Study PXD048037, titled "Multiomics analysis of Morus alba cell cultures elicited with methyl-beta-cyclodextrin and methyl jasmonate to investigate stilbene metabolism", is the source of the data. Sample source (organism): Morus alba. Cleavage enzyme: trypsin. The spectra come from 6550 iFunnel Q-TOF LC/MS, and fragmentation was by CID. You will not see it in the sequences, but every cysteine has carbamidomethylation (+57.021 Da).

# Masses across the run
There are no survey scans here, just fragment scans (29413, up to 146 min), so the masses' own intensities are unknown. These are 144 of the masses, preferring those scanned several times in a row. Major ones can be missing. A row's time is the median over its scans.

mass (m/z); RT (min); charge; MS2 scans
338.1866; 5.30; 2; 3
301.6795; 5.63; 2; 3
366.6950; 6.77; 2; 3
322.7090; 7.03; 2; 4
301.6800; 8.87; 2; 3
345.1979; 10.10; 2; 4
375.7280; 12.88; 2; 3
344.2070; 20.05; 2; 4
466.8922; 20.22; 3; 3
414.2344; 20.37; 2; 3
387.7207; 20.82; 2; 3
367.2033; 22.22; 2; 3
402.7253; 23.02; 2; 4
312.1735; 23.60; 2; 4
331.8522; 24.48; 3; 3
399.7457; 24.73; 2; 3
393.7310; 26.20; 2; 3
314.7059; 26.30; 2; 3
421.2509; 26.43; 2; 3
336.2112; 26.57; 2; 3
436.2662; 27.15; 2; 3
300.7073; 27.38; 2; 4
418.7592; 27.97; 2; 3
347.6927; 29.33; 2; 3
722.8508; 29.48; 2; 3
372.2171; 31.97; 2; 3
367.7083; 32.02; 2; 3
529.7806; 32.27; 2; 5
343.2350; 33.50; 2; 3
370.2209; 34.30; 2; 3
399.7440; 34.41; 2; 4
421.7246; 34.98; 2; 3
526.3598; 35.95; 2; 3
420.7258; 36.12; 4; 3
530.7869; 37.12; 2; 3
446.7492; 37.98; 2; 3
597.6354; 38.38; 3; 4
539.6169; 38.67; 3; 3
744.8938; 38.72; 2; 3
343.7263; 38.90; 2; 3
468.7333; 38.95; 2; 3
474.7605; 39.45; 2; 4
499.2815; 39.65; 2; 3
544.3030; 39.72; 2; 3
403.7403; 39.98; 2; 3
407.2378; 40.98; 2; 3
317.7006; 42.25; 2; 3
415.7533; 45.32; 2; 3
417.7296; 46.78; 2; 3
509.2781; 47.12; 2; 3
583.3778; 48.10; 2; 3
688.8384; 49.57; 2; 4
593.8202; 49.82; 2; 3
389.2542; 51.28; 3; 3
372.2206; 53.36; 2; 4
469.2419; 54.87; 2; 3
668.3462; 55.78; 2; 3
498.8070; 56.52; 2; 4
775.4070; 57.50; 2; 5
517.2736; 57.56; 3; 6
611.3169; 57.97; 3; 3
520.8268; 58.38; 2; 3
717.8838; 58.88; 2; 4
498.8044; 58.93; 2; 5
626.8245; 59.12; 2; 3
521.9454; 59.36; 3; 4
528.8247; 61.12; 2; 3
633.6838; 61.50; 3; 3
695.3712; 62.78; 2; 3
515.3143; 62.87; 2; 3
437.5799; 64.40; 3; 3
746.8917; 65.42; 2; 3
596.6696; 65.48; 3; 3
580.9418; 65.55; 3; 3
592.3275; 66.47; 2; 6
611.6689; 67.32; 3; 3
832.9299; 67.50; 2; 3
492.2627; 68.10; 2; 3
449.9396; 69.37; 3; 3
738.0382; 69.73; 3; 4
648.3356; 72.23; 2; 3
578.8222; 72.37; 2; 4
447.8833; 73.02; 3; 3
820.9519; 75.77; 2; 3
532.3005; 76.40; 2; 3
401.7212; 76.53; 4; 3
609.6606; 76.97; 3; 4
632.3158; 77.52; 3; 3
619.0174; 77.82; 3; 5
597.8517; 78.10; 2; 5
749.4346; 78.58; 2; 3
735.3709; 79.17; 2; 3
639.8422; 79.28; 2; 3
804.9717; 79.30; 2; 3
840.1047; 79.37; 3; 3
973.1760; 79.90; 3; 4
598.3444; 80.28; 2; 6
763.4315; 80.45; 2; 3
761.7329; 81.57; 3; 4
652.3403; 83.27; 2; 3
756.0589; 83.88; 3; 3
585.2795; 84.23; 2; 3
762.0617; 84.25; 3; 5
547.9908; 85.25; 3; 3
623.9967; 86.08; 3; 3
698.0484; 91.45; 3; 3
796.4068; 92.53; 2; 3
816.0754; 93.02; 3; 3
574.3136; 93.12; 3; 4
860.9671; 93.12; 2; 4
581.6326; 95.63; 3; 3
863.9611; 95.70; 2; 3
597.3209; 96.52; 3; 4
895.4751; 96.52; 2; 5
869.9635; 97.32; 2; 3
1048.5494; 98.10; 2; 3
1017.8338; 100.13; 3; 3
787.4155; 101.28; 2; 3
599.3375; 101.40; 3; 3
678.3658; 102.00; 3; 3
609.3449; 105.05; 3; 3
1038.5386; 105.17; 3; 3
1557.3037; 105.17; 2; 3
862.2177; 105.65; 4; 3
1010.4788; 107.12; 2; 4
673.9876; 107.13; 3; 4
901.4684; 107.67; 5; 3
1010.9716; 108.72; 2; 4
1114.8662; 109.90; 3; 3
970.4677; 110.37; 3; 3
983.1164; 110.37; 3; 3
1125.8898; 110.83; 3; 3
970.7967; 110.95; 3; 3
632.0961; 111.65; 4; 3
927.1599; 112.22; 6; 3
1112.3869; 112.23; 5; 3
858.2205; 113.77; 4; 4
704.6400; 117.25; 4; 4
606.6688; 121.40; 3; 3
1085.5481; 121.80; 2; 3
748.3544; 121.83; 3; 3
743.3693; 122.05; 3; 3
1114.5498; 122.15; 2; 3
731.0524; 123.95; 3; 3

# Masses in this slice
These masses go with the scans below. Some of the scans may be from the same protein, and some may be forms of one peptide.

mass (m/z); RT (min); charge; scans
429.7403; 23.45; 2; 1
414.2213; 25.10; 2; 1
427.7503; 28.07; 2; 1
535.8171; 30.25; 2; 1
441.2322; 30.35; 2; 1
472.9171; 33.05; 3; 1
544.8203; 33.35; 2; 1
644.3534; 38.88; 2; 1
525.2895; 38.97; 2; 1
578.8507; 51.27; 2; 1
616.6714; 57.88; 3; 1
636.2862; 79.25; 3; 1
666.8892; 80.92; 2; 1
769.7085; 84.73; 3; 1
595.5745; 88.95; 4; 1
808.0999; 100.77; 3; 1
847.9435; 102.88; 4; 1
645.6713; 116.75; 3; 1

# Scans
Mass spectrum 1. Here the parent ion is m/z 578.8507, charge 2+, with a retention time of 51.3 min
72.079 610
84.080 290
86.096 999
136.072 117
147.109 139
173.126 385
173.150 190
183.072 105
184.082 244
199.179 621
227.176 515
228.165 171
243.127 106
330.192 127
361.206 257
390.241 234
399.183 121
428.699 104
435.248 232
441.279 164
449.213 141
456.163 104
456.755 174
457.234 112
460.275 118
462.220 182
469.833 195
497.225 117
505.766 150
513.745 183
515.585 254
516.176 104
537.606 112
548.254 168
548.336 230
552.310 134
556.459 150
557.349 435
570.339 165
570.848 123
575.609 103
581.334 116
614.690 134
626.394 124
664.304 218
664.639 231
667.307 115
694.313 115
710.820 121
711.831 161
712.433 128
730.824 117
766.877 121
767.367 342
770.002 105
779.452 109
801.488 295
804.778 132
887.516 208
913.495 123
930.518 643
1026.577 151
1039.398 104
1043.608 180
Assigned peaks:
y3 361.206
y4 460.275
y7 801.488
y8 930.518
y9 1043.608
b2 227.176
y6-H2O 712.433
y8-NH3 913.495
y8-H2O++ 456.755
y9-NH3 1026.577
b5-NH3 581.334
b7-NH3 779.452
b7-NH3++ 390.241
a2 199.179
precursor-NH3++ 570.339
int. AK[+43.0058]VV 441.279
immonium V 72.079
immonium K-NH3 84.080
immonium L/I 86.096
Potential peptides:
- LLEAK[+43.0058]VVVDK | 90%
Protein: Glycine-rich RNA-binding protein (L484_020646, W9SH74, Morus notabilis)

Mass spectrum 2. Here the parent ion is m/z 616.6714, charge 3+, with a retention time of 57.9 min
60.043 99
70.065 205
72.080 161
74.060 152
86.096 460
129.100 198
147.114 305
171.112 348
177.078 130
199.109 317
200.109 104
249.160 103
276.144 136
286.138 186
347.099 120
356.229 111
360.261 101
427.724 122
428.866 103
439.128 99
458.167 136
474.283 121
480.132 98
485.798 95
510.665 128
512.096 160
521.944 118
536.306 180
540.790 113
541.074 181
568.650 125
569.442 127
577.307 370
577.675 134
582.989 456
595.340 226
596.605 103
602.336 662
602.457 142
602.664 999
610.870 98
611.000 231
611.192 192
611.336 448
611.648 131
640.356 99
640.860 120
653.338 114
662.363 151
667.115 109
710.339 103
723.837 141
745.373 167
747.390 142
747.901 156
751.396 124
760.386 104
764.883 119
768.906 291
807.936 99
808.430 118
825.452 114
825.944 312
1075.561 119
Assigned peaks: -
Potential peptides: no peptide assigned

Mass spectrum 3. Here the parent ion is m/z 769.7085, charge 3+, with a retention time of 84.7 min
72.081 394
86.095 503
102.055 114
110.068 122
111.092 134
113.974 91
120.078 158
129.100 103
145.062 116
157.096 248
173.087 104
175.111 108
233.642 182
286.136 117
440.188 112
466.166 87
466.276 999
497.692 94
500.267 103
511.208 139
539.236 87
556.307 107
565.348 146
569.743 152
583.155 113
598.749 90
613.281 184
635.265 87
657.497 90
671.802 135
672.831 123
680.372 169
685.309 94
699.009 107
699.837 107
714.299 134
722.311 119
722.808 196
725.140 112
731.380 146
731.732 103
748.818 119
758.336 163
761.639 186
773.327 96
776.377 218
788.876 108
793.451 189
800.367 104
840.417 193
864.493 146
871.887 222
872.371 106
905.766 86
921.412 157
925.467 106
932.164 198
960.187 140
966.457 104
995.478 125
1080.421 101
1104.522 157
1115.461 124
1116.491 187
Assigned peaks: -
Potential peptides: not identified

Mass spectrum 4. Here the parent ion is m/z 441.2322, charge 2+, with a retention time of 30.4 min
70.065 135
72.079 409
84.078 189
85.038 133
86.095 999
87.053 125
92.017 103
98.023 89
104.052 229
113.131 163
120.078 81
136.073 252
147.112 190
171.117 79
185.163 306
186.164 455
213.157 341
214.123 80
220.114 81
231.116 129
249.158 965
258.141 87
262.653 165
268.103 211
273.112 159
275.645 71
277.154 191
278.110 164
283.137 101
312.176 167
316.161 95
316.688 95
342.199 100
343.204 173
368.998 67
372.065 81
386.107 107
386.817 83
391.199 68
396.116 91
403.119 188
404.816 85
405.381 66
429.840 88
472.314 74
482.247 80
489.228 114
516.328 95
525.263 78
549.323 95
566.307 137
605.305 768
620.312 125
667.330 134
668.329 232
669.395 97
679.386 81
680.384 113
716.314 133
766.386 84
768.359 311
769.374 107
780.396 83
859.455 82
Assigned peaks:
y1 147.112
y5 605.305
y6 768.359
b2 277.154
b3 391.199
y2-NH3 316.161
a2 249.158
immonium L/I 86.095
immonium Y 136.073
Potential peptides:
- LYNGTWK | 90%
Protein: Protein SEC13-like protein (L484_006848, W9R5V5, Morus notabilis)

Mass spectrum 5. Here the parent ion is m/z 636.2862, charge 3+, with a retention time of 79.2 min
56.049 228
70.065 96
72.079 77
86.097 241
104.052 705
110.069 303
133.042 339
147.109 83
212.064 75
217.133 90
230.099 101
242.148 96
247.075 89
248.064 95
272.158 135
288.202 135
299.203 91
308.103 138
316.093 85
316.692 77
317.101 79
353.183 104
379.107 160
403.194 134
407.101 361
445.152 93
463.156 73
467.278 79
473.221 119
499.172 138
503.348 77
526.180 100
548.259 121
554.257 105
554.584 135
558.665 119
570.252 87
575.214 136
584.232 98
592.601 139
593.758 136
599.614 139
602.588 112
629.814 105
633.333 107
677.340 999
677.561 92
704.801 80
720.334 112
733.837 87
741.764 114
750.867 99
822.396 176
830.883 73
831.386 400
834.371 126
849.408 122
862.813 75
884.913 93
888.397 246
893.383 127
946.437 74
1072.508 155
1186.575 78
Assigned peaks:
y8 1072.508
y11++ 677.340
y12++ 750.867
y13++ 830.883
y13+++ 554.257
y14++ 888.397
y14+++ 592.601
b2 247.075
b3 407.101
a3 379.107
immonium P 70.065
immonium V 72.079
immonium L/I 86.097
immonium M 104.052
immonium H 110.069
immonium C(cam) 133.042
Potential peptides:
- MDCFPALQM[+15.9949]HAD[+14.0157]WVR | 30%
- MDCFPALQM[+15.9949]HADWVR[+14.0157] | 5%
The peaks do not settle the modification site.
Protein: Protein SEC13-like protein (L484_006848, W9R5V5, Morus notabilis), if the peptide is right

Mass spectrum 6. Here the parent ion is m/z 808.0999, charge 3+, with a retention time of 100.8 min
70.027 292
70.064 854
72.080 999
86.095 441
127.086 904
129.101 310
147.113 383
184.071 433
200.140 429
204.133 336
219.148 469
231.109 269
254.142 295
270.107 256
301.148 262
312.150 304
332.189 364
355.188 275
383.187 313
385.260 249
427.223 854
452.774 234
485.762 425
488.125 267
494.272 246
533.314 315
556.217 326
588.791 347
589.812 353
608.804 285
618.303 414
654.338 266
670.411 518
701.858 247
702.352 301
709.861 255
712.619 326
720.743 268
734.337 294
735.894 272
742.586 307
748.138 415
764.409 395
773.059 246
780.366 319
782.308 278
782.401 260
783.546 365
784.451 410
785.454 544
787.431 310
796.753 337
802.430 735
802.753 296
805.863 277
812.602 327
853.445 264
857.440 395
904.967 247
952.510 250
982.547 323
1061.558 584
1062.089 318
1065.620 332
Assigned peaks: -
Potential peptides: no confident match

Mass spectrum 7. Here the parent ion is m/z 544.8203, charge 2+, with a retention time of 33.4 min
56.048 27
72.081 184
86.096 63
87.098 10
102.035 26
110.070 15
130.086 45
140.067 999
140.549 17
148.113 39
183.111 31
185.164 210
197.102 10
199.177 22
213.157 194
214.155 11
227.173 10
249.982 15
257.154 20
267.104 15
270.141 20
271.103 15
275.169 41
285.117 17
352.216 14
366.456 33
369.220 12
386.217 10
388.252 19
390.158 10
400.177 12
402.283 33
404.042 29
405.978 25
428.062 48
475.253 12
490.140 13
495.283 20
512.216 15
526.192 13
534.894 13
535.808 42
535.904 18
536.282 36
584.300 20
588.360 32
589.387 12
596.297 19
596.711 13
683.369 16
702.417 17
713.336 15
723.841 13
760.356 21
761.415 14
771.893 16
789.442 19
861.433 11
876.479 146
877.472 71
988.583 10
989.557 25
Assigned peaks:
y2 275.169
y3 388.252
y5 588.360
y6 702.417
y7 789.442
y8 876.479
y9 989.557
y9++ 495.283
b2 213.157
y1-NH3 130.086
y7-H2O++ 386.217
b6-H2O 584.300
b7-H2O 683.369
a2 185.164
precursor-H2O++ 535.808
int. SSNT 390.158
immonium V 72.081
immonium L/I 86.096
immonium L/I 13C 87.098
Potential peptides:
- VLSSNTVLQK | 99%
Protein: Single-stranded DNA binding protein Ssb-like OB fold domain-containing protein (L484_012156, W9R7A6, Morus notabilis)

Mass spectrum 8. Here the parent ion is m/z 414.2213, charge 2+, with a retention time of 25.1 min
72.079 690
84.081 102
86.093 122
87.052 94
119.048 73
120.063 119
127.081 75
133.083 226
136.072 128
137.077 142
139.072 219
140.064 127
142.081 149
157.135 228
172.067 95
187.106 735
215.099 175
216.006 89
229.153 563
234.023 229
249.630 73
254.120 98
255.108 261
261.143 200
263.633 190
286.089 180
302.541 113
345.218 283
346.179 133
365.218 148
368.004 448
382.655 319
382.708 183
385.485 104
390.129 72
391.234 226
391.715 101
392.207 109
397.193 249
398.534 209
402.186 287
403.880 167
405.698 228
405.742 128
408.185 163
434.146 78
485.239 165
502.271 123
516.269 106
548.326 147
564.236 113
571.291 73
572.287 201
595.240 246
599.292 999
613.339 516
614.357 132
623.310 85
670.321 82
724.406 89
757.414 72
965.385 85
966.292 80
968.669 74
Assigned peaks:
y2 229.153
y5 613.339
b2 215.099
b4 485.239
b5 599.292
a2 187.106
a5 571.291
precursor-NH3++ 405.698
immonium V 72.079
immonium L/I 86.093
Potential peptides:
- DVNRNPL | 80%
Protein: Cupin type-2 domain-containing protein (L484_023398, W9SG45, Morus notabilis), if the peptide is right

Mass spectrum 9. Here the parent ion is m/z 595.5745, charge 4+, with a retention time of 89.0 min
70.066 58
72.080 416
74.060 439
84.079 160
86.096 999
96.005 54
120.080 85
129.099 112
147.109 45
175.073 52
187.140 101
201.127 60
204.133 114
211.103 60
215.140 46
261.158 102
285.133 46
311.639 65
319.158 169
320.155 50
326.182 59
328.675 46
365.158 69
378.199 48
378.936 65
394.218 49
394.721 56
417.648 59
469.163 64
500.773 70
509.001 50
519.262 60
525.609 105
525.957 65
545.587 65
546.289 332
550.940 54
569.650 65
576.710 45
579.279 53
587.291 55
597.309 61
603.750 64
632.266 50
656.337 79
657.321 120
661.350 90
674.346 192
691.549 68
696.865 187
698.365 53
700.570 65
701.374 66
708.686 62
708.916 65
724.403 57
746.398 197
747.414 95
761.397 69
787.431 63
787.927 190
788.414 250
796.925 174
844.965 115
Assigned peaks:
y1++ 74.060
y2 204.133
y3 319.158
y5 546.289
y6 674.346
y7 787.431
y7++ 394.218
b6 701.374
b10++ 597.309
b12++ 661.350
b13++ 696.865
b14++ 746.398
b15++ 796.925
y6-H2O 656.337
y6-NH3 657.321
y6-H2O++ 328.675
b15-H2O++ 787.927
b15-NH3++ 788.414
b16-NH3++ 844.965
int. TL 215.140
immonium V 72.080
immonium L/I 86.096
Potential peptides:
- KECVALLLEHGAAVTLQNLDGK | 99%
Protein: Ankyrin repeat domain-containing protein 2 (L484_013768, W9QLS3, Morus notabilis)

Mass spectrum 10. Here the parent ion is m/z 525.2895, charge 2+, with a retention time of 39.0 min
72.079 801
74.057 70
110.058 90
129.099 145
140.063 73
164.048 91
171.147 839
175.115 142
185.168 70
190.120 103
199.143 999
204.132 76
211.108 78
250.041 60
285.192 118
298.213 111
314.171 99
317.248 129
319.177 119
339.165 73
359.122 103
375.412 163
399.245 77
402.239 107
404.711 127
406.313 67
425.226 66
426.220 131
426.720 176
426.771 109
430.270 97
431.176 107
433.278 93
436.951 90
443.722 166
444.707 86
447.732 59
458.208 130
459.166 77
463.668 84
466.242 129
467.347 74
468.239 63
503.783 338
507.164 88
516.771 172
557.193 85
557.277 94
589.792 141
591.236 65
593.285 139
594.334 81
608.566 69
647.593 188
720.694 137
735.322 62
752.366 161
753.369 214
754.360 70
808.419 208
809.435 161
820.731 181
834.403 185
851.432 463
Assigned peaks:
y3 319.177
y4 466.242
y6 752.366
y7 851.432
y7++ 426.220
b2 199.143
b3 298.213
y7-NH3 834.403
a2 171.147
precursor-NH3++ 516.771
int. VVD 314.171
immonium V 72.079
Potential peptides:
- VVVDK[+43.0058]FSGR | 30%
Protein: Glycine-rich RNA-binding protein (L484_020646, W9SH74, Morus notabilis), if the peptide is right

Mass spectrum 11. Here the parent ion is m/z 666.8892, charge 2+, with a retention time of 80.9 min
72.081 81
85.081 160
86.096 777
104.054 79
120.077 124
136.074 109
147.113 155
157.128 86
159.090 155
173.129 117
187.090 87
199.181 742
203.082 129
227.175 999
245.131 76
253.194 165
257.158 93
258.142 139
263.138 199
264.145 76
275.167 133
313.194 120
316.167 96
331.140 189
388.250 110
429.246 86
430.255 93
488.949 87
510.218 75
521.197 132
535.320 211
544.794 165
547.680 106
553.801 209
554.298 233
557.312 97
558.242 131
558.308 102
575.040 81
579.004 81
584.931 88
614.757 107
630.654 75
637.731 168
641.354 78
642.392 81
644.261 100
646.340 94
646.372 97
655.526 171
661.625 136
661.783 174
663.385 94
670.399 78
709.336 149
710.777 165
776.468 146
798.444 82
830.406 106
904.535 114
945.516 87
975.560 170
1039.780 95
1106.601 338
Assigned peaks:
y1 147.113
y2 275.167
y3 388.250
y4 535.320
y5 663.385
y6 776.468
y7 904.535
y8 975.560
y9 1106.601
y9++ 553.801
b2 227.175
b4 429.246
b5 557.312
b6 670.399
b7 798.444
b8 945.516
y2-H2O 257.158
y2-NH3 258.142
a2 199.181
int. IM 245.131
int. IMA 316.167
int. MAQ 331.140
immonium L/I 86.096
immonium M 104.054
y9++ 13C 554.298
Potential peptides:
- LIMAQIQFLQK | 99%
Protein: Uncharacterized protein (L484_002458, W9S4C0, Morus notabilis)

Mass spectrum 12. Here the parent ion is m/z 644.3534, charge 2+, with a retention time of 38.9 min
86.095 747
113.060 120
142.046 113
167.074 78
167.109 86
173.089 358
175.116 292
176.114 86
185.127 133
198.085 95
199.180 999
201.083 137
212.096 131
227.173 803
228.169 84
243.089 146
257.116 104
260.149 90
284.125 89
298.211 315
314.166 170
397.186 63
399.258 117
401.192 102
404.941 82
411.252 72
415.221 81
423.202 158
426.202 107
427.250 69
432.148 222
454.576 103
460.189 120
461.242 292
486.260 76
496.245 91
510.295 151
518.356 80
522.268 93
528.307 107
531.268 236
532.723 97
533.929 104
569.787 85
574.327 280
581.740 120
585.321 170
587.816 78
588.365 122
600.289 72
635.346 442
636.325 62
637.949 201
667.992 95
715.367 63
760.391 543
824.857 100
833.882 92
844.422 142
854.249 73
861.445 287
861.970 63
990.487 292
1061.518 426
Assigned peaks: -
Potential peptides: unidentified

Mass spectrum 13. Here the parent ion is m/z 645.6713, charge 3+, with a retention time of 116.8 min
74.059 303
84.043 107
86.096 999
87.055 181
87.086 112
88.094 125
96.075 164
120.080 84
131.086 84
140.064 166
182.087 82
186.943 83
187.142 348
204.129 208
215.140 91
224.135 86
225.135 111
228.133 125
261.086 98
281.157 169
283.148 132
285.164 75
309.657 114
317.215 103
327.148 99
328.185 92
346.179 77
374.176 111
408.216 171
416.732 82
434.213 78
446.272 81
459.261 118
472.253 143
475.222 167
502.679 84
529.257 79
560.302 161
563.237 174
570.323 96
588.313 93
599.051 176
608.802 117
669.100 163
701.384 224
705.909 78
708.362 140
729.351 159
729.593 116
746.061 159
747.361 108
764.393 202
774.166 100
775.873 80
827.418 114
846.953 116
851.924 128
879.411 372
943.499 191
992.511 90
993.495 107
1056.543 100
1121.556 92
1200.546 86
Assigned peaks:
y1++ 74.059
y3 317.215
y5 560.302
y7 764.393
y8 879.411
y9 992.511
b2 215.140
b3 346.179
b4 475.222
b5 588.313
b6 701.384
b8 943.499
y7-NH3 747.361
y11-H2O++ 608.802
y15-H2O++ 851.924
a2 187.142
int. LN 228.133
int. LME 374.176
immonium E-H2O 84.043
immonium L/I 86.096
immonium N 87.055
immonium F 120.080
Potential peptides:
- TLMELLNQLDGFDQLGK | 99%
Protein: 26S protease regulatory subunit S10B-B-like protein (L484_000876, W9S5D2, Morus notabilis)

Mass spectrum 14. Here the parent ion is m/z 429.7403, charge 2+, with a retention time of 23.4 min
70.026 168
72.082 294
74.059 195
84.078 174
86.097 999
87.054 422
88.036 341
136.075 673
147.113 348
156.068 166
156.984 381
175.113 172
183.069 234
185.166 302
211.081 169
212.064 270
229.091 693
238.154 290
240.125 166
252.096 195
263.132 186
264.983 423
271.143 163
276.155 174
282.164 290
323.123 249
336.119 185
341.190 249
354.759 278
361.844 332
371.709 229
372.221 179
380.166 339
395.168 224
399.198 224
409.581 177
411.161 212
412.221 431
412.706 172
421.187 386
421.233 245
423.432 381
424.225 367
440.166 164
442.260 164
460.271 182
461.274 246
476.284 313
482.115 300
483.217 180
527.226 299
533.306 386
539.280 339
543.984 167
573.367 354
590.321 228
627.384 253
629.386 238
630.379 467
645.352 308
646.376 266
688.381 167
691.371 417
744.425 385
Assigned peaks:
y1 147.113
y2 276.155
y4 460.271
y5 573.367
y6 630.379
y7 744.425
b2 229.091
b4 399.198
y4-H2O 442.260
b2-H2O 211.081
b2-NH3 212.064
a1 87.054
precursor-NH3++ 421.233
immonium L/I 86.097
Potential peptides:
- NNGLALEK | 99%
Protein: a variant or close relative of DNA/RNA-binding protein Alba-like domain-containing protein (L484_022390, W9QSY7, Morus notabilis)

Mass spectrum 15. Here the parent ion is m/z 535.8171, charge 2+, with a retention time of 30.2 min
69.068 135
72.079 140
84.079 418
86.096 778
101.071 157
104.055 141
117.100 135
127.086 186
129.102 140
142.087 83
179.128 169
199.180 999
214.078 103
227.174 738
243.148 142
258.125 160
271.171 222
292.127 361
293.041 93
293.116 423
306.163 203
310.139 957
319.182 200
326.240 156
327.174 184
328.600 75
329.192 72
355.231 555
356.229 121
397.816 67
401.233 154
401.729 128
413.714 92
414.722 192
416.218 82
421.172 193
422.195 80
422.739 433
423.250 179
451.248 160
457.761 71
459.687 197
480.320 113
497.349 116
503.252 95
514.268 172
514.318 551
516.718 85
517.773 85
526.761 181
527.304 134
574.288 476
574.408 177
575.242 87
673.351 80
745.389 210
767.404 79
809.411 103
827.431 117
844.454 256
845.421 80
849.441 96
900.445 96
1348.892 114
Assigned peaks:
y3 329.192
y4 416.218
y5 503.252
y6 574.288
y7 745.389
y8 844.454
y8++ 422.739
b2 227.174
b3 326.240
b4 497.349
y8-NH3 827.431
b4-NH3 480.320
a2 199.180
precursor-NH3++ 527.304
immonium V 72.079
immonium L/I 86.096
Potential peptides:
- LIVK[+43.0058]ASSGPR | 90%
Protein: 26S protease regulatory subunit S10B-B-like protein (L484_000876, W9S5D2, Morus notabilis)

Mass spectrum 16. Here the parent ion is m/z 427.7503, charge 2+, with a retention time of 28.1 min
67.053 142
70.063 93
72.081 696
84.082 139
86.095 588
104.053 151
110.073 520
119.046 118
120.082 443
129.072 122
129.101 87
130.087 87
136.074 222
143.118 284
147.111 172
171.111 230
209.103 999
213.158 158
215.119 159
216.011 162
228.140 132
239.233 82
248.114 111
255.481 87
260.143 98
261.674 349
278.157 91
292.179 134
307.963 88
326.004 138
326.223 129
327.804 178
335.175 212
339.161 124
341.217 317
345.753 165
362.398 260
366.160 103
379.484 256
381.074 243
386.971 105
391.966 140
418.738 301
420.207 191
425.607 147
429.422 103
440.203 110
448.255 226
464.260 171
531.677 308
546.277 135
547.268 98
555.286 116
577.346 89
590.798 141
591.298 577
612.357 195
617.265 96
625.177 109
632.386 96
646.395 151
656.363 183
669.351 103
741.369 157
Assigned peaks:
y1 147.111
y2 278.157
y4 448.255
y6 646.395
b2 209.103
b5 464.260
b6 577.346
y1-H2O 129.101
y1-NH3 130.087
y2-H2O 260.143
precursor-H2O++ 418.738
immonium V 72.081
immonium K-NH3 84.082
immonium L/I 86.095
immonium M 104.053
immonium H 110.073
Potential peptides:
- HAVVGLMK | 98%
Protein: Momilactone A synthase (L484_018863, W9S0C3, Morus notabilis)

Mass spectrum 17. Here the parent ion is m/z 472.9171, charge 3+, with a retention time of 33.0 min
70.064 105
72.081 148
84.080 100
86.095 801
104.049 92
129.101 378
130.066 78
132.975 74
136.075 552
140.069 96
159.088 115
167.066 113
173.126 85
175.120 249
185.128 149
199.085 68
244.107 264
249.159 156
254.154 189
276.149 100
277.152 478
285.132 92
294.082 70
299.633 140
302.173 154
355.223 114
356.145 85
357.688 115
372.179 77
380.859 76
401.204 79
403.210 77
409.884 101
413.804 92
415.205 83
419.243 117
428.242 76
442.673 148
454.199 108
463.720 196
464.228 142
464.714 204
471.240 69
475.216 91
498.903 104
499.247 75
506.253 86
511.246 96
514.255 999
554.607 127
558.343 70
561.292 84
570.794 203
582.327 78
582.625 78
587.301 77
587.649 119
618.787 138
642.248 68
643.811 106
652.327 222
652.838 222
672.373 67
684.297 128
Assigned peaks:
y2 276.149
y7++ 401.204
y9++ 514.255
y10++ 570.794
y11++ 652.327
b2 277.152
y1-H2O 129.101
y2-NH3++ 130.066
y11-NH3++ 643.811
a2 249.159
immonium P 70.064
immonium K-NH3 84.080
immonium L/I 86.095
immonium Y 136.075
Potential peptides:
- IYLPEKNPGEEK | 90%
Protein: Putative carboxylesterase 6 (L484_002486, W9RTE1, Morus notabilis)

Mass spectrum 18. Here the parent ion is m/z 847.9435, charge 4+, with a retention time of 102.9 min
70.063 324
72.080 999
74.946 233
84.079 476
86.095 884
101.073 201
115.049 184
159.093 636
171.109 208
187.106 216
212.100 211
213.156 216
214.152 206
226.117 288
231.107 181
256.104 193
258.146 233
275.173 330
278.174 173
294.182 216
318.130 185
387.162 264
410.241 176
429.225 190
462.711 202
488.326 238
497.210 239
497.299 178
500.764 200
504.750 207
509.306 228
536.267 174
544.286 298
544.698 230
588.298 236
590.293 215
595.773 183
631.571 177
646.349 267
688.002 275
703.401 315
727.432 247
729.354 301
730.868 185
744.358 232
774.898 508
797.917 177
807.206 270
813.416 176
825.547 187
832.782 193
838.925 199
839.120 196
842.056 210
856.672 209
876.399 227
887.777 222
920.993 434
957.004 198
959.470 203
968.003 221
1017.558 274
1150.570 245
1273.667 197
Assigned peaks:
y2 275.173
y6 703.401
y10 1017.558
y19++ 920.993
b15++ 774.898
y2-NH3 258.146
b10-H2O++ 500.764
b11-H2O++ 544.286
b13-H2O 1273.667
b14-NH3++ 730.868
b19-NH3++ 959.470
int. APG 226.117
immonium P 70.063
immonium V 72.080
immonium L/I 86.095
immonium W 159.093
Potential peptides:
- IDQAHPVGVTSVSWAPSMAPGALVGSGLTDLVQK | 60%
Protein: Protein SEC13-like protein (L484_006848, W9R5V5, Morus notabilis), if the peptide is right

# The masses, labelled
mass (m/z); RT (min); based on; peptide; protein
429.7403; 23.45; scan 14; NNGLALEK; a variant or close relative of DNA/RNA-binding protein Alba-like domain-containing protein (W9QSY7)
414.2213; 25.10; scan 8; DVNRNPL (uncertain); Cupin type-2 domain-containing protein (W9SG45), if the peptide is right
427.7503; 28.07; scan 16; HAVVGLMK; Momilactone A synthase (W9S0C3)
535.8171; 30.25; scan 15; LIVK[+43.0058]ASSGPR; 26S protease regulatory subunit S10B-B-like protein (W9S5D2)
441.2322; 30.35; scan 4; LYNGTWK; Protein SEC13-like protein (W9R5V5)
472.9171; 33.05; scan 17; IYLPEKNPGEEK; Putative carboxylesterase 6 (W9RTE1)
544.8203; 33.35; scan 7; VLSSNTVLQK; Single-stranded DNA binding protein Ssb-like OB fold domain-containing protein (W9R7A6)
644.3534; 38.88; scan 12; no label; -
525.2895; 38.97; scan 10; VVVDK[+43.0058]FSGR (only a guess); Glycine-rich RNA-binding protein (W9SH74), if the peptide is right
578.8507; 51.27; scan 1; LLEAK[+43.0058]VVVDK; Glycine-rich RNA-binding protein (W9SH74)
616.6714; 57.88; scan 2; no label; -
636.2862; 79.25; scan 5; MDCFPALQM[+15.9949]HAD[+14.0157]WVR (only a guess); Protein SEC13-like protein (W9R5V5), if the peptide is right
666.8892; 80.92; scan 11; LIMAQIQFLQK; Uncharacterized protein (W9S4C0)
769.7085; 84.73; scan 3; no label; -
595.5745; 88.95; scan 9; KECVALLLEHGAAVTLQNLDGK; Ankyrin repeat domain-containing protein 2 (W9QLS3)
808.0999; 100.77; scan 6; no label; -
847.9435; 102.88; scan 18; IDQAHPVGVTSVSWAPSMAPGALVGSGLTDLVQK (uncertain); Protein SEC13-like protein (W9R5V5), if the peptide is right
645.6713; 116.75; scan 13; TLMELLNQLDGFDQLGK; 26S protease regulatory subunit S10B-B-like protein (W9S5D2)

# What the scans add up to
- Scans 13 and 15: 2 peptides of 26S protease regulatory subunit S10B-B-like protein (L484_000876, W9S5D2, Morus notabilis). These scans cover residues 75-84 and 262-278 of its 399 residues.